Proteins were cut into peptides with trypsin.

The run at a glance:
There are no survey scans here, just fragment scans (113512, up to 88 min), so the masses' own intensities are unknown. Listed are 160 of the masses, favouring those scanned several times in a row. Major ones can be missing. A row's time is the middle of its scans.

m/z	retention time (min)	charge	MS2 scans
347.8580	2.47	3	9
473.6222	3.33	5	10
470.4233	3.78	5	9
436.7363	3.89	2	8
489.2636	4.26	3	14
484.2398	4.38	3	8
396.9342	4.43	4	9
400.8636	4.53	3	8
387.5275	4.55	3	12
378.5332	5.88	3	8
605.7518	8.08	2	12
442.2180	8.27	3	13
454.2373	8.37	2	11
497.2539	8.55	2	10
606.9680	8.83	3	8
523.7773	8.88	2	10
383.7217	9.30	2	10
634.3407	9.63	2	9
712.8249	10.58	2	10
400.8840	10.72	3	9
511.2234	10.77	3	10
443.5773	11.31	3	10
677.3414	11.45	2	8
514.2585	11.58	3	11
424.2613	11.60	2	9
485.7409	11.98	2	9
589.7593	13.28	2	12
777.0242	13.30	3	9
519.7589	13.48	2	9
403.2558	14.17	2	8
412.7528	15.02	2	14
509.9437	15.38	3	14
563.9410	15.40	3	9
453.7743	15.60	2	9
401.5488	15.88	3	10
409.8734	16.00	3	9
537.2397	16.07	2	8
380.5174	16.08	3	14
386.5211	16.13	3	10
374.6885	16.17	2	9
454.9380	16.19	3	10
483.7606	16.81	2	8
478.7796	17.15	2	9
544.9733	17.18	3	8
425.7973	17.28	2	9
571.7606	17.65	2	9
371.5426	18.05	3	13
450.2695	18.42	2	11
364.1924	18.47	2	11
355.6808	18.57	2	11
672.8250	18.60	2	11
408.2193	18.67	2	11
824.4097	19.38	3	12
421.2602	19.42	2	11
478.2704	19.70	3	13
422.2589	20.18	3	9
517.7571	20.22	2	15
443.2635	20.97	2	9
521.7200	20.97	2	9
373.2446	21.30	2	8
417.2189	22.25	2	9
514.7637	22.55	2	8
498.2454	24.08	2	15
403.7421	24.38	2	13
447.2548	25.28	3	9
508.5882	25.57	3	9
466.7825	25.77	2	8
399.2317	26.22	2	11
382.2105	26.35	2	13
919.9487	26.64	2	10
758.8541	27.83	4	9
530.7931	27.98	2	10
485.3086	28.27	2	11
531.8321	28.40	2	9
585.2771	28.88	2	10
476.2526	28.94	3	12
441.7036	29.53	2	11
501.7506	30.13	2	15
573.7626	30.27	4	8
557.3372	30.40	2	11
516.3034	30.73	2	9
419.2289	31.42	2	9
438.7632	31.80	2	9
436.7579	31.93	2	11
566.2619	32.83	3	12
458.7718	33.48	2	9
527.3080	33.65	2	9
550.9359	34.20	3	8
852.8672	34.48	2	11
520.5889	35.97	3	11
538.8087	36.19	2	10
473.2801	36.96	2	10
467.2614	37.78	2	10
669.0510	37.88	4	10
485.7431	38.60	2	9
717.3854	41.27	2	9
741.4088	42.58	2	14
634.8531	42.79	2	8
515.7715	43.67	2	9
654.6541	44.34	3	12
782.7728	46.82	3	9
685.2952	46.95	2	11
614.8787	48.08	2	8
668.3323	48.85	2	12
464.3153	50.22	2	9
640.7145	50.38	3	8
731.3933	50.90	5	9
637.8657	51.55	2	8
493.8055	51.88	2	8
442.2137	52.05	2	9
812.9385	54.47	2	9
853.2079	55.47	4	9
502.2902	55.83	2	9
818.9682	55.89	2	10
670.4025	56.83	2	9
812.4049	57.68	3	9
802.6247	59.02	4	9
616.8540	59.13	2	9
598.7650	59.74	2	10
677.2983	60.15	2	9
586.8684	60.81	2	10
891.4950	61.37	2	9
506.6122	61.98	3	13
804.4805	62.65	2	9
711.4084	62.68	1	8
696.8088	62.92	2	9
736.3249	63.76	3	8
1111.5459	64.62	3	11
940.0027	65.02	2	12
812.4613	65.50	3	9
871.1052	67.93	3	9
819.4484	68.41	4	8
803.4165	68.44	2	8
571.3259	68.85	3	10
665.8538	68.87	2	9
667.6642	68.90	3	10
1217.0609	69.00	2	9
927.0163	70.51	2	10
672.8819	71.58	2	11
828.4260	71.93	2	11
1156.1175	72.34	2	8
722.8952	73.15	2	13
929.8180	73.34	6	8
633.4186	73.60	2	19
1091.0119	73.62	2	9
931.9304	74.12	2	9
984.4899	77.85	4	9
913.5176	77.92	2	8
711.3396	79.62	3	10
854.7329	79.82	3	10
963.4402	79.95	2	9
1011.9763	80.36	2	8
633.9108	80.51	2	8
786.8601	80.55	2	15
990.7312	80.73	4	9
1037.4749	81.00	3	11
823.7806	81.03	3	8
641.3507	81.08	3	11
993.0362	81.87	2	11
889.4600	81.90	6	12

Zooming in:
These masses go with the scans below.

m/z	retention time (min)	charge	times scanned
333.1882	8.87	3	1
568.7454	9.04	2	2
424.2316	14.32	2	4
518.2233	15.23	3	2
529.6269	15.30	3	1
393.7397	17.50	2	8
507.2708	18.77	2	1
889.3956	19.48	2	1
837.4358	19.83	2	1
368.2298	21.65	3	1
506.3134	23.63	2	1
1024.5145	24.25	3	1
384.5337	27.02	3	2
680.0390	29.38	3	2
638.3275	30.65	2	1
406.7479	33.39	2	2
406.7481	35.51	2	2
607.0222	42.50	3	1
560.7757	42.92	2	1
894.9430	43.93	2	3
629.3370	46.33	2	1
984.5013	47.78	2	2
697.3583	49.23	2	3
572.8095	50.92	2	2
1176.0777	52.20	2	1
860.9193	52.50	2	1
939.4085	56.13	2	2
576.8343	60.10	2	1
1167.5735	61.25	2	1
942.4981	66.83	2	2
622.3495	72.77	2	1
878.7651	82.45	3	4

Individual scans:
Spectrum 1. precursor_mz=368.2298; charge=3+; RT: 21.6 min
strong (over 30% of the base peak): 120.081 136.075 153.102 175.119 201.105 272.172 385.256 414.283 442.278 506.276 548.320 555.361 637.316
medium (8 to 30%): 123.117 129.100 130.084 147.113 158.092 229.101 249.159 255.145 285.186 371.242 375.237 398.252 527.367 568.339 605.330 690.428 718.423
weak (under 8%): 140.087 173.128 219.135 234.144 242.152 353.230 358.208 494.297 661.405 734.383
Labelled peaks:
- immonium Y, 136.075
- y1-NH3, 158.092
- y1, 175.119
- y2-NH3, 255.145
- y2, 272.172
- b3-H2O, 353.230
- y6-NH3++, 358.208
- b3, 371.242
- y3, 385.256
- a4, 414.283
- b4, 442.278
- a5, 527.367
- y4, 548.320
- b5, 555.361
- y5, 661.405
- a6, 690.428
- b6, 718.423
Sequences that fit:
* RITALYLPR, 0.99

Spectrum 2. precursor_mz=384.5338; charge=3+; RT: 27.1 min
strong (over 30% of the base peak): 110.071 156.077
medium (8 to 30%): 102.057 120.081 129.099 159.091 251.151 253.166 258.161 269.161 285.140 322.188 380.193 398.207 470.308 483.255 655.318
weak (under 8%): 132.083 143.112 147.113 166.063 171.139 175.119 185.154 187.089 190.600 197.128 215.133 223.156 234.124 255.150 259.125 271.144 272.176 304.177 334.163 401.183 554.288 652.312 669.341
Labelled peaks:
- immonium H, 110.071
- immonium F, 120.081
- y1, 156.077
- y3-H2O++, 190.600
- y2-H2O, 251.151
- y2, 269.161
- b3-H2O, 304.177
- b3, 322.188
- y3-H2O, 380.193
- y3, 398.207
- y5, 554.288
- b6, 655.318
Sequences that fit:
* ALHFEGVEIH, 0.99

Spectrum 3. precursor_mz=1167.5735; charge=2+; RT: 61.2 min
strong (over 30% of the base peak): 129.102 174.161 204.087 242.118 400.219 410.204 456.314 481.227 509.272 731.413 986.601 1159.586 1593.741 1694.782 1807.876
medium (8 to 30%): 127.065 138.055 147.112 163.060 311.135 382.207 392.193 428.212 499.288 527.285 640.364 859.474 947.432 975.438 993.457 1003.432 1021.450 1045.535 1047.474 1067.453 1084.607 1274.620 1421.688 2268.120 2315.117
Labelled peaks:
- y1-H2O, 129.102
- y1, 147.112
- b3, 242.118
- b4-H2O, 311.135
- a5, 400.219
- b5-H2O, 410.204
- b5, 428.212
- y4, 456.314
- a6, 499.288
- b6-H2O, 509.272
- b6, 527.285
- b7, 640.364
- y7, 731.413
- y8, 859.474
- y9, 1045.535
- y10, 1159.586
- y11, 1274.620
- y12, 1421.688
- y14, 1593.741
- y15, 1694.782
- y16, 1807.876
Sequences that fit:
* GPSSVVITGDFDNWQGSMPLVK, 0.99

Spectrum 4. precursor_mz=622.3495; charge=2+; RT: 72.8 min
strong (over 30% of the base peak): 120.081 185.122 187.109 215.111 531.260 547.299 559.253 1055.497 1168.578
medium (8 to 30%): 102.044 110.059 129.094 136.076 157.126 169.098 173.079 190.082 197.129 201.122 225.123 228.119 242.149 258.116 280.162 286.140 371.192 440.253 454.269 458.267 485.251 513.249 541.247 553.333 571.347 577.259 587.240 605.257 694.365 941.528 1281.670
Labelled peaks:
- y2, 190.082
- y3-NH3, 286.140
- b5-H2O, 440.253
- b5, 458.267
- b6-H2O, 553.333
- b6, 571.347
- b9, 941.528
Sequences that fit:
* IAVSSILQELNG, 0.85

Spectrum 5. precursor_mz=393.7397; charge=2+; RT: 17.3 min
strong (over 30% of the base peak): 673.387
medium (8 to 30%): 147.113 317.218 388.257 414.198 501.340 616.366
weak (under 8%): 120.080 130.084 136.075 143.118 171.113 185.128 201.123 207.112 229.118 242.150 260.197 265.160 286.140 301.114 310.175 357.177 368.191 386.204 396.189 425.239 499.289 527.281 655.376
Labelled peaks:
- y1-NH3, 130.084
- a2, 143.118
- y1, 147.113
- b2, 171.113
- internal-LA, 185.128
- internal-DL-CO, 201.123
- internal-DL, 229.118
- internal-LAG, 242.150
- y2, 260.197
- b3, 286.140
- y3, 317.218
- internal-GDLA, 357.177
- y4, 388.257
- a6, 499.289
- y5, 501.340
- b6, 527.281
- y6, 616.366
- y7-H2O, 655.376
- y7, 673.387
Sequences that fit:
* IGDLAGIK, 0.99

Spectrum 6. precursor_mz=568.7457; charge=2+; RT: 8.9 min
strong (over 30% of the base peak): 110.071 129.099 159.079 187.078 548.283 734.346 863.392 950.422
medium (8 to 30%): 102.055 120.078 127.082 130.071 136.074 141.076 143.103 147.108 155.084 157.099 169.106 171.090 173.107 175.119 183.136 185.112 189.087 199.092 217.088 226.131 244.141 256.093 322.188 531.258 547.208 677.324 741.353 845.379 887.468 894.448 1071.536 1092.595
Labelled peaks:
- immonium E, 102.055
- immonium F, 120.078
- a2, 159.079
- y1, 175.119
- b3-H2O, 256.093
- y2, 322.188
- y4-NH3, 531.258
- y4, 548.283
- y5, 677.324
- y6, 734.346
- y7-H2O, 845.379
- y7, 863.392
- y8, 950.422
Sequences that fit:
* DASEGEPEFR, 0.99

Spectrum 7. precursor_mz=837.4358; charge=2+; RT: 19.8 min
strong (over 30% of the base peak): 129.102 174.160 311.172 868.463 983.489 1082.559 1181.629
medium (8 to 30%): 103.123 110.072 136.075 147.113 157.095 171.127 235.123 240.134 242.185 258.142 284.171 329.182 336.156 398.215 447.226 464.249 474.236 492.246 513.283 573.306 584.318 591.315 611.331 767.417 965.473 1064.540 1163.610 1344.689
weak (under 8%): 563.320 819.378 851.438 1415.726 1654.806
Labelled peaks:
- immonium H, 110.072
- a2, 129.102
- immonium Y, 136.075
- y1, 147.113
- b2, 157.095
- b3-H2O, 240.134
- b3, 258.142
- y2, 284.171
- b4-H2O, 311.172
- b4, 329.182
- internal-TAY, 336.156
- y3, 398.215
- a5, 464.249
- b5-H2O, 474.236
- b5, 492.246
- a6, 563.320
- b6-H2O, 573.306
- b6, 591.315
- y5, 611.331
- y7, 767.417
- y8-NH3, 851.438
- y8, 868.463
- y9-H2O, 965.473
- y9, 983.489
- y10-H2O, 1064.540
- y10, 1082.559
- y11-H2O, 1163.610
- y11, 1181.629
- y12, 1344.689
- y13, 1415.726
Sequences that fit:
* GVTAYVVDTGVNVNHK at M+1, 0.99

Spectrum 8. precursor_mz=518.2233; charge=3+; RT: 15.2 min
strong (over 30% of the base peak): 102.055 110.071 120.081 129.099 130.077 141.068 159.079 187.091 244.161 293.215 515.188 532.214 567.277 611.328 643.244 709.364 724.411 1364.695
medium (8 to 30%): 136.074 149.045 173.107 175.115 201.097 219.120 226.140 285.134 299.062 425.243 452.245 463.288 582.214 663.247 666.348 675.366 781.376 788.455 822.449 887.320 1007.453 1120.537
Labelled peaks:
- immonium E, 102.055
- immonium H, 110.071
- immonium F, 120.081
- b2, 285.134
- y4, 452.245
- b4, 515.188
- y5, 567.277
- b5, 643.244
- y6, 666.348
- y7, 781.376
- b7, 887.320
Sequences that fit:
* HFDDQEDVDSFAK, 0.99

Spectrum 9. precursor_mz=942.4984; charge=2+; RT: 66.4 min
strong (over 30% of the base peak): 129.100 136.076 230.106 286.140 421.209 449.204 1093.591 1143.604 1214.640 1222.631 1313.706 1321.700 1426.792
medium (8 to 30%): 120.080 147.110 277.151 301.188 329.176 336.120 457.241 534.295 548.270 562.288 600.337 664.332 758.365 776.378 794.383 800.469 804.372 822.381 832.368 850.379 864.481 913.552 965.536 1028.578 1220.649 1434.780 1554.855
Labelled peaks:
- immonium F, 120.080
- b6, 664.332
- y11, 1220.649
Sequences that fit:
* DIANHLLFEVATEVANK, 0.60
Likely co-fragmented peptide: TAGVQIVADDLTVTNPLR/2 at m/z 942.01, with b5 457.241, y8 913.552, y9 1028.578, y10 1143.604, y11 1214.640, y12 1313.706, y13 1426.792, y14 1554.855

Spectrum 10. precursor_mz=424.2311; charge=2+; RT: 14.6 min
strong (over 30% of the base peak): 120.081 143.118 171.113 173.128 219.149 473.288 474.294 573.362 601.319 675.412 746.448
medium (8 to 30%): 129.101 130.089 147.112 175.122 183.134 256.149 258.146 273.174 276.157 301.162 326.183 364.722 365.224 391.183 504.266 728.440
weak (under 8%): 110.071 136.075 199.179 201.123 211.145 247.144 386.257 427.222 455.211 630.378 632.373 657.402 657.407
Labelled peaks:
- immonium F, 120.081
- y1-H2O, 129.101
- y1, 147.112
- a2, 219.149
- b2, 247.144
- y2-H2O, 258.146
- y2, 276.157
- y5++, 301.162
- b3-H2O, 326.183
- y3, 391.183
- internal-PLDE, 455.211
- y4, 504.266
- y5, 601.319
Sequences that fit:
* FVPLDEK, 0.99

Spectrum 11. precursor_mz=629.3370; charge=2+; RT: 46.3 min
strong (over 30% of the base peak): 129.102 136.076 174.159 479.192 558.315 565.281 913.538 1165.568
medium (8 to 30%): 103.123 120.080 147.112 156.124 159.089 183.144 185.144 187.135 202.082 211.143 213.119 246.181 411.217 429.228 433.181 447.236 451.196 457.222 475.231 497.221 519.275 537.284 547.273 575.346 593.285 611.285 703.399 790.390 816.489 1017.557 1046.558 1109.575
Labelled peaks:
- y1-H2O, 129.102
- y1, 147.112
- y2, 246.181
- y5-NH3, 558.315
- y5, 575.346
- y6, 703.399
- y7, 816.489
- y8, 913.538
Sequences that fit:
* [+42.0106]-TSNPLQTIDVK, 0.99

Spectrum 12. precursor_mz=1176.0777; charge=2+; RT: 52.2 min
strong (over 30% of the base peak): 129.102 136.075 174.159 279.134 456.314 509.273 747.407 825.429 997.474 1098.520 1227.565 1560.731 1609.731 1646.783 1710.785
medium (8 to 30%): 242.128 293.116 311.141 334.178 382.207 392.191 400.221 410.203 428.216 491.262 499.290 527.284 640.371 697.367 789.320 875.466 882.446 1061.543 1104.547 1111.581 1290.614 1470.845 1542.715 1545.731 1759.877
Labelled peaks:
- y1-H2O, 129.102
- a5, 400.221
- b5-H2O, 410.203
- b5, 428.216
- y4, 456.314
- a6, 499.290
- b6-H2O, 509.273
- b6, 527.284
- b7, 640.371
- y7, 747.407
- y8, 875.466
- y9, 1061.543
- y20++, 1098.520
- y11, 1290.614
- y14-CH4SO, 1545.731
- y14, 1609.731
- y15-CH4SO, 1646.783
- y15, 1710.785
- y16-CH4SO, 1759.877
Sequences that fit:
* GPSSVVITGDFDNWQGSM[+15.9949]PLVK at M+1, 0.90

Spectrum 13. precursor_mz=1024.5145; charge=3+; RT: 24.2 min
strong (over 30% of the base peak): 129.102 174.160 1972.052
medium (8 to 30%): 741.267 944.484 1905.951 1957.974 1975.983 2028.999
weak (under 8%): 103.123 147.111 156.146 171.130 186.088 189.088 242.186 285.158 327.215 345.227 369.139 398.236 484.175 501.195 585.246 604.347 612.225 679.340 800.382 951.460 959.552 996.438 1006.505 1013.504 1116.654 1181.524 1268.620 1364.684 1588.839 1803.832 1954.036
Labelled peaks: nothing assigned
Sequences that fit: no reliable match

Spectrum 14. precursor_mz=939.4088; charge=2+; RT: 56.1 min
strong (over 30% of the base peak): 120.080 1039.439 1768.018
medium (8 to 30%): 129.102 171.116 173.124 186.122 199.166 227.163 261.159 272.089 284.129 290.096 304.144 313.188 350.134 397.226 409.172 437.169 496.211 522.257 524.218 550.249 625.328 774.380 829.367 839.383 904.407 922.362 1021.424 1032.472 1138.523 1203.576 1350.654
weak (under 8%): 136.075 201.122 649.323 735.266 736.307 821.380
Labelled peaks:
- immonium F, 120.080
- a2, 129.102
- immonium Y, 136.075
- internal-SSD-H2O, 272.089
- internal-SSD, 290.096
- internal-SDF, 350.134
- internal-SSDF, 437.169
- b5, 524.218
- b7-H2O, 736.307
- y8-H2O, 821.380
- y8, 839.383
- b9-H2O, 922.362
- b10-H2O, 1021.424
- b10, 1039.439
- b11, 1138.523
Sequences that fit:
* GVM[+15.9949]GYTEDAVVSSDFLGD, 0.60

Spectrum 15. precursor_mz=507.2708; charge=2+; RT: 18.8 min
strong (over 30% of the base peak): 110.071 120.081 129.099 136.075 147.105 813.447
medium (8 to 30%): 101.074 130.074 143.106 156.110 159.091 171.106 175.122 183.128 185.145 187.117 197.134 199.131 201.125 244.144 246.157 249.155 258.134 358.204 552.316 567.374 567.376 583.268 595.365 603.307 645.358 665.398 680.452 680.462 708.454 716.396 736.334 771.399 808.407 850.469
Labelled peaks:
- immonium Y, 136.075
- y1, 175.122
- y4, 552.316
- y5, 665.398
- y7, 850.469
Sequences that fit:
* YGQLTYIR, 0.90

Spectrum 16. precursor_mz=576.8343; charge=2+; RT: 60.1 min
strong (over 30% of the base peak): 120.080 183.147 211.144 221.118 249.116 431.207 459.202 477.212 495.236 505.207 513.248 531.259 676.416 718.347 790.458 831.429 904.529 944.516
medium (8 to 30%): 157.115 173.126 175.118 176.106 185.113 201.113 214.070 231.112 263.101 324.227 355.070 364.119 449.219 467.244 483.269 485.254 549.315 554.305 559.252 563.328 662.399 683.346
Labelled peaks:
- immonium F, 120.080
- y1, 175.118
- b2-H2O, 231.112
- y4, 549.315
- y5, 662.399
- y7, 790.458
Sequences that fit:
* FTIGAIFLNR at M+1, 0.85

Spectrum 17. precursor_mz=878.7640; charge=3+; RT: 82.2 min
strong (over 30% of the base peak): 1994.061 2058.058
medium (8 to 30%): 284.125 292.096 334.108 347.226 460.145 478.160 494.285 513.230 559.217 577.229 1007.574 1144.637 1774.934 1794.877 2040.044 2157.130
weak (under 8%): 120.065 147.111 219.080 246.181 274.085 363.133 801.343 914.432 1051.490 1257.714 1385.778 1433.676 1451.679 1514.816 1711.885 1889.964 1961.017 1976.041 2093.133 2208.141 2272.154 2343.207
Labelled peaks:
- y1, 147.111
- internal-M[+15.9949]A, 219.080
- y2, 246.181
- b3-H2O, 274.085
- internal-PAD, 284.125
- b3, 292.096
- internal-M[+15.9949]AD, 334.108
- y3, 347.226
- b4, 363.133
- b5-H2O, 460.145
- b5, 478.160
- b6-CH4SO, 513.230
- b6-H2O, 559.217
- b6, 577.229
- y9, 1007.574
- y10, 1144.637
- y11, 1257.714
- y12, 1385.778
- y13, 1514.816
- y15, 1774.934
- y16, 1889.964
- y17, 1961.017
- y18-CH4SO, 1994.061
- y18-H2O, 2040.044
- y18, 2058.058
- y19-CH4SO, 2093.133
- y19, 2157.130
- y20-CH4SO, 2208.141
- y20, 2272.154
- y21, 2343.207
Sequences that fit:
* GSM[+15.9949]ADVPADLM[+15.9949]EQIHGLETLFTVK, 0.99

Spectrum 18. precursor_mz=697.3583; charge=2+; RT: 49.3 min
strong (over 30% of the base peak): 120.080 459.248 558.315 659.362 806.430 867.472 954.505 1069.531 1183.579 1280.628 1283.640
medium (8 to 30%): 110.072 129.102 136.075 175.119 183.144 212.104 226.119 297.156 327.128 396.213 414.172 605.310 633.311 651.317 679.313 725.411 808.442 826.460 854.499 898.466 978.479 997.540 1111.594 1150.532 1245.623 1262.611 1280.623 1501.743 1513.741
Labelled peaks:
- immonium F, 120.080
- y1, 175.119
- internal-PND, 327.128
- y7, 867.472
- y8, 954.505
- y9, 1069.531
- y10, 1183.579
- y11-H2O, 1262.611
- y11, 1280.628
Sequences that fit:
* IPNDSPTFSIFR, 0.99

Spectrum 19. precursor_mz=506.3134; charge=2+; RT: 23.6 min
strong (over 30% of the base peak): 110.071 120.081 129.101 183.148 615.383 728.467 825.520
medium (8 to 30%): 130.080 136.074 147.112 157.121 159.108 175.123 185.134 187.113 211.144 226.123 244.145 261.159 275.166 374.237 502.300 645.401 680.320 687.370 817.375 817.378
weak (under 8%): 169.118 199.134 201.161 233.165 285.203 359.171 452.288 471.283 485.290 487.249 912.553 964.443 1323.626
Labelled peaks:
- y1-H2O, 129.101
- y1, 147.112
- y4, 374.237
- internal-PLLQ, 452.288
- y5, 502.300
- y6, 615.383
- y7, 728.467
- y8, 825.520
- y9, 912.553
Sequences that fit:
* VSPLLQVGAK, 0.80
* VSPILQVGAK, 0.20
Likely co-fragmented peptide: KDDKPLFLVFHGGSGSSTK/4 at m/z 505.77, with b4 487.249, y8 680.320, y9 817.378, y10 964.443

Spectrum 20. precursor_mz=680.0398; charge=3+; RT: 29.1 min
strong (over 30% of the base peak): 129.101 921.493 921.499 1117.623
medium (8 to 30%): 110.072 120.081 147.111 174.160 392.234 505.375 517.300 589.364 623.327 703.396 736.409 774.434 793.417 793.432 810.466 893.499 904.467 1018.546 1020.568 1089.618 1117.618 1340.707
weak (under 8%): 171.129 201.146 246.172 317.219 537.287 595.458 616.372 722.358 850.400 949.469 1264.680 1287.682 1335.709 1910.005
Labelled peaks:
- immonium H, 110.072
- b3-H2O++, 120.081
- y1-H2O, 129.101
- y1, 147.111
- y3, 317.219
- y5, 517.300
- y6, 616.372
- b6, 623.327
- y7, 703.396
- b7, 736.409
- y8, 774.434
- b8, 793.432
- a9, 893.499
- b9-NH3, 904.467
- b9, 921.493
- y9, 921.499
- b10, 1018.546
- y10, 1020.568
- a11, 1089.618
- b11, 1117.618
- y11, 1117.623
- b12, 1264.680
- b13, 1335.709
- y19, 1910.005
Sequences that fit:
* KAGQTHLGQPVFASVAEAVK, 0.99

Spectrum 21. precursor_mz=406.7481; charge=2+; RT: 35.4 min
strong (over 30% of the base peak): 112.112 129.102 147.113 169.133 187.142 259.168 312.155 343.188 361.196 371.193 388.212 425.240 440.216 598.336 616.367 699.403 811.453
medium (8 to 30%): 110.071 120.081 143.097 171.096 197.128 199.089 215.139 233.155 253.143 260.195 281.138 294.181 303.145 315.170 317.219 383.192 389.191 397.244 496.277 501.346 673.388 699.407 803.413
Against scan 5, the neutral mass is about 26.02 Da heavier. The peaks in common include scan 5's y1, y2, y3, y6 and y7. Moved by the same mass: that scan's b2 to 197.128, b3 to 312.155.
Labelled peaks:
- a1, 112.112
- y1-H2O, 129.102
- y1, 147.113
- a2, 169.133
- b2, 197.128
- y2, 260.195
- b3, 312.155
- y3, 317.219
- a4, 397.244
- b4, 425.240
- b5, 496.277
- y6, 616.367
- y7, 673.388
Sequences that fit:
* [+26.0157]-IGDLAGIK, 0.80

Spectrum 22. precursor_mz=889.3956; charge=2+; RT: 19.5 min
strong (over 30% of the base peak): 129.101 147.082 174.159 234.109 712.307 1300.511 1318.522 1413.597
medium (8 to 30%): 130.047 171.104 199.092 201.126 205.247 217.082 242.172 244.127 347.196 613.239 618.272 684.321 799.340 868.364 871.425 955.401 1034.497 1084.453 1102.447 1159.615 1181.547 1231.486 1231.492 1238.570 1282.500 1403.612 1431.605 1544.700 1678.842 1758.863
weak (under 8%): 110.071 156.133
Labelled peaks:
- immonium H, 110.071
- y2-NH3, 217.082
- y2, 234.109
- y3, 347.196
- b5, 613.239
- b6, 712.307
- b7, 799.340
- b8-H2O, 868.364
- b9-H2O, 955.401
- b10, 1102.447
- b11, 1231.492
- b12-H2O, 1300.511
- b12, 1318.522
- a13, 1403.612
- b13-H2O, 1413.597
- b13, 1431.605
- b14, 1544.700
Sequences that fit:
* NTMEHVSSSEESIISQ, 0.99

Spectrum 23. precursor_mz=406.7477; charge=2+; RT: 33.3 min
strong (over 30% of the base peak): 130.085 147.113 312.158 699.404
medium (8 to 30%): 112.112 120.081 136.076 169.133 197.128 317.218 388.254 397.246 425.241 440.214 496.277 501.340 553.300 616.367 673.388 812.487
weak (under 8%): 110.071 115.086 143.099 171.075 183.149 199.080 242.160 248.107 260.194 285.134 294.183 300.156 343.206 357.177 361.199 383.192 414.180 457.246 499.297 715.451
Compared with scan 5, the neutral mass is about 26.02 Da heavier. The peaks in common include scan 5's y1, y2, y3, y4, y5, y6 and y7. Moved by the same mass: scan 5's b2 to 197.128, b3 to 312.158, b6 to 553.300.
Labelled peaks:
- a1, 112.112
- y1-NH3, 130.085
- y1, 147.113
- a2, 169.133
- b2, 197.128
- y2, 260.194
- internal-DLA, 300.156
- b3, 312.158
- y3, 317.218
- internal-GDLA, 357.177
- y4, 388.254
- a4, 397.246
- b4, 425.241
- b5, 496.277
- y5, 501.340
- b6, 553.300
- y6, 616.367
- y7, 673.388
- p, 812.487
Sequences that fit:
* [+26.0157]-IGDLAGIK, 0.85

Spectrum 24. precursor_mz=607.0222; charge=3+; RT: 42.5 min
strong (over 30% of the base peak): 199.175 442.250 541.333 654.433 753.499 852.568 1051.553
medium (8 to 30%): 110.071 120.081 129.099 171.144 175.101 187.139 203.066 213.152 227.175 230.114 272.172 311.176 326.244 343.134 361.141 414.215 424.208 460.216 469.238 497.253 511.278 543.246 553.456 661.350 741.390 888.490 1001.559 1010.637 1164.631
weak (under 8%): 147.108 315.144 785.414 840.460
Labelled peaks:
- immonium H, 110.071
- b2, 227.175
- internal-GAT, 230.114
- b3, 326.244
- y9-NH3++, 469.238
- y7, 741.390
- y8, 840.460
- y10, 1051.553
- y11, 1164.631
Sequences that fit:
* IIVVGATLPNVGEGTLHK at M+1, 0.90

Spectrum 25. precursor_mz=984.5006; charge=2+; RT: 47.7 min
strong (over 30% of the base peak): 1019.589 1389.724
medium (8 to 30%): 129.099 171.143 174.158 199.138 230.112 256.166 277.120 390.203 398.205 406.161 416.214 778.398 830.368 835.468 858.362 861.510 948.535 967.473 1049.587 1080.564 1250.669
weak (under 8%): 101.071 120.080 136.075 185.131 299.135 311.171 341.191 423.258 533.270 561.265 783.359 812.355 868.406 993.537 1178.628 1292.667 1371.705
Labelled peaks:
- immonium Q, 101.071
- immonium Y, 136.075
- internal-TQ, 230.112
- b3-H2O, 311.171
- b4-H2O, 398.205
- b4, 416.214
- y3, 423.258
- b5-H2O, 561.265
- y7, 861.510
- y8, 948.535
- y9, 1049.587
- y10, 1178.628
- y11, 1292.667
- y12-H2O, 1371.705
- y12, 1389.724
Sequences that fit:
* VTQSYPNETSPLEVYLK, 0.99

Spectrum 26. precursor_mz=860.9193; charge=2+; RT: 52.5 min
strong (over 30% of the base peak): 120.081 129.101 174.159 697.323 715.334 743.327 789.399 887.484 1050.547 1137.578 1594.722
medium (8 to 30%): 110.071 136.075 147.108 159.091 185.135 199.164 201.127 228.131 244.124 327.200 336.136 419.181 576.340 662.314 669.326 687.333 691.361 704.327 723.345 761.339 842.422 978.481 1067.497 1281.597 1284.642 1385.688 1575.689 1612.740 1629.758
Labelled peaks:
- immonium F, 120.081
- y1-H2O, 129.101
- immonium Y, 136.075
- b3, 336.136
- y5, 576.340
- y6, 691.361
- y8, 887.484
- y9, 1050.547
- y10, 1137.578
- y11, 1284.642
- y12, 1385.688
Sequences that fit:
* MGFTFSYPVDQTSLK, 0.99

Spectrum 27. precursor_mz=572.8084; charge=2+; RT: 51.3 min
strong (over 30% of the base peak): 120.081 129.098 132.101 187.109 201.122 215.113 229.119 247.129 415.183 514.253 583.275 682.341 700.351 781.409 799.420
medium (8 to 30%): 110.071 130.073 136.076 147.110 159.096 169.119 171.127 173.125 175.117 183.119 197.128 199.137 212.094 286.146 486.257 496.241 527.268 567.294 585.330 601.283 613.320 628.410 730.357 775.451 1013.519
Labelled peaks:
- y1, 132.101
- internal-VS, 187.109
- b2, 197.128
- y2-H2O, 229.119
- y2, 247.129
- internal-PTTD, 415.183
- a5, 486.257
- b5-H2O, 496.241
- b5, 514.253
- internal-PTTDVS, 601.283
- b6, 613.320
- b7-H2O, 682.341
- b7, 700.351
- b8-H2O, 781.409
- b8, 799.420
- b10, 1013.519
Sequences that fit:
* VPTTDVSVVDL, 0.99

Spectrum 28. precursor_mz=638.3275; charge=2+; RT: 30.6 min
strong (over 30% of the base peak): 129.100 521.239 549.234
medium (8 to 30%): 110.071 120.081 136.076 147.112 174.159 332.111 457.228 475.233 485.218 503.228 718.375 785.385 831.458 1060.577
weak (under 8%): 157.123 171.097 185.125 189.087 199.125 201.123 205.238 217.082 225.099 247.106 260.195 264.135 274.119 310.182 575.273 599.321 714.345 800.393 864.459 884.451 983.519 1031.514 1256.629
Labelled peaks:
- y1, 147.112
- a2, 189.087
- b2, 217.082
- b3, 332.111
- y6, 718.375
- b7, 800.393
- y7, 831.458
Sequences that fit:
* TDDIINQLSEK, 0.90

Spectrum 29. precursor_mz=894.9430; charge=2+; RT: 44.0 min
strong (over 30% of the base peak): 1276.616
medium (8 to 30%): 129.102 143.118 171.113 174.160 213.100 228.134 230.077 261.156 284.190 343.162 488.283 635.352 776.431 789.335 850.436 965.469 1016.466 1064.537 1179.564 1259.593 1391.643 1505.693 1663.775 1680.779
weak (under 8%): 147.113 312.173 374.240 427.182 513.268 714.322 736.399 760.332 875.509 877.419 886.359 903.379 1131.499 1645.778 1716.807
Labelled peaks:
- y1-H2O, 129.102
- a2, 143.118
- y1, 147.113
- b2, 171.113
- internal-IN, 228.134
- internal-ND, 230.077
- y2, 261.156
- internal-IND, 343.162
- y3, 374.240
- internal-DPDV, 427.182
- y4, 488.283
- b5, 513.268
- y5, 635.352
- y6, 736.399
- y7, 850.436
- y8, 965.469
- y9, 1064.537
- y10, 1179.564
- y11-NH3, 1259.593
- y11, 1276.616
- y12, 1391.643
- y13, 1505.693
Sequences that fit:
* GLINDPDVDNTFNINK, 0.99

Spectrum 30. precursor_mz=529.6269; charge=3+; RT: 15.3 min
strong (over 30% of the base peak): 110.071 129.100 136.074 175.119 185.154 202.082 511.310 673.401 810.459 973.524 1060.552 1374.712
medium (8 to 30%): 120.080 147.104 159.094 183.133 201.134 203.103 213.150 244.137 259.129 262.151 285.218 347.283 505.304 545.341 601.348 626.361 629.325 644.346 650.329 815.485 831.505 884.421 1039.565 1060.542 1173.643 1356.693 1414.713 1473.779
Labelled peaks:
- immonium H, 110.071
- immonium Y, 136.074
- y1, 175.119
- internal-SN, 202.082
- y2-H2O, 244.137
- y2, 262.151
- y5, 545.341
- y11++, 644.346
- y6, 673.401
- y7, 810.459
- y8, 973.524
- y9, 1060.552
- y10, 1173.643
- y12-H2O, 1356.693
- y12, 1374.712
- y13, 1473.779
Sequences that fit:
* IVSNLSYHQAIVSR, 0.99

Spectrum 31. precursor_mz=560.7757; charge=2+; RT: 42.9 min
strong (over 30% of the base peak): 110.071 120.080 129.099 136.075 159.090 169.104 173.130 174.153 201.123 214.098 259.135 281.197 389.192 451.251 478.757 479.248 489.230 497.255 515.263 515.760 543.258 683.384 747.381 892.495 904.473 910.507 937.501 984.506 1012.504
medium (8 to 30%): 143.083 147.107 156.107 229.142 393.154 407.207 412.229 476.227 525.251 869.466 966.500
Labelled peaks:
- immonium W, 159.090
- y4-CH4SO, 412.229
- y4, 476.227
- b4-H2O, 525.251
- y7-CH4SO, 683.384
- y7, 747.381
- y8-CH4SO, 869.466
Sequences that fit:
* WWGLTPM[+15.9949]GR at M+1, 0.50
* WWGLTP[+15.9949]MGR at M+1, 0.10

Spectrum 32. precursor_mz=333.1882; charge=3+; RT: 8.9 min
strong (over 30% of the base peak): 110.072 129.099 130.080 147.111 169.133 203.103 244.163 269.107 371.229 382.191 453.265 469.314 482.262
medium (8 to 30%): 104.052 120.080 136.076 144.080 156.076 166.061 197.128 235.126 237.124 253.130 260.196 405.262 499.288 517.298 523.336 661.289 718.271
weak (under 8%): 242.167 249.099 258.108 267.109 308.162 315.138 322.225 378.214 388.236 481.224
Labelled peaks:
- immonium M, 104.052
- immonium H, 110.072
- y1, 147.111
- y2, 260.196
- b2, 269.107
- y3-NH3, 371.229
- b3, 382.191
- y4-H2O, 499.288
- y4, 517.298
Sequences that fit:
* MHIVEQLK, 0.98

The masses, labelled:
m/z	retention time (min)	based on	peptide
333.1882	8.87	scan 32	MHIVEQLK
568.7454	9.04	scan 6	DASEGEPEFR
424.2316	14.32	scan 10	FVPLDEK
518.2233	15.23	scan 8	HFDDQEDVDSFAK
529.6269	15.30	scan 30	IVSNLSYHQAIVSR
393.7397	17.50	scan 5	IGDLAGIK
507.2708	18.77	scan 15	YGQLTYIR
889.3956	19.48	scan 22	NTMEHVSSSEESIISQ
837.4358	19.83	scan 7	GVTAYVVDTGVNVNHK at M+1
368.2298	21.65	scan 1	RITALYLPR
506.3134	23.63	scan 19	VSPLLQVGAK (I or L uncertain)
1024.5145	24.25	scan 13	unknown
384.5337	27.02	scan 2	ALHFEGVEIH
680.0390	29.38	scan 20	KAGQTHLGQPVFASVAEAVK
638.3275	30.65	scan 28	TDDIINQLSEK
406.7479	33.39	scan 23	[+26.0157]-IGDLAGIK
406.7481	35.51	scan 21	[+26.0157]-IGDLAGIK (uncertain)
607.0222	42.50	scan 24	IIVVGATLPNVGEGTLHK at M+1
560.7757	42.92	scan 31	WWGLTPM[+15.9949]GR at M+1 (only a guess)
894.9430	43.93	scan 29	GLINDPDVDNTFNINK
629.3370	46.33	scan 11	[+42.0106]-TSNPLQTIDVK
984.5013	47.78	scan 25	VTQSYPNETSPLEVYLK
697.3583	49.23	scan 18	IPNDSPTFSIFR
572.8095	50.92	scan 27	VPTTDVSVVDL
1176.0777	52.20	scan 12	GPSSVVITGDFDNWQGSM[+15.9949]PLVK at M+1
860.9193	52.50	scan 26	MGFTFSYPVDQTSLK
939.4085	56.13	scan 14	GVM[+15.9949]GYTEDAVVSSDFLGD (uncertain)
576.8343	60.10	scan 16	FTIGAIFLNR at M+1
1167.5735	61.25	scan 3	GPSSVVITGDFDNWQGSMPLVK
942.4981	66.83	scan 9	DIANHLLFEVATEVANK (uncertain)
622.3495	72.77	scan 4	IAVSSILQELNG
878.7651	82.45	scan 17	GSM[+15.9949]ADVPADLM[+15.9949]EQIHGLETLFTVK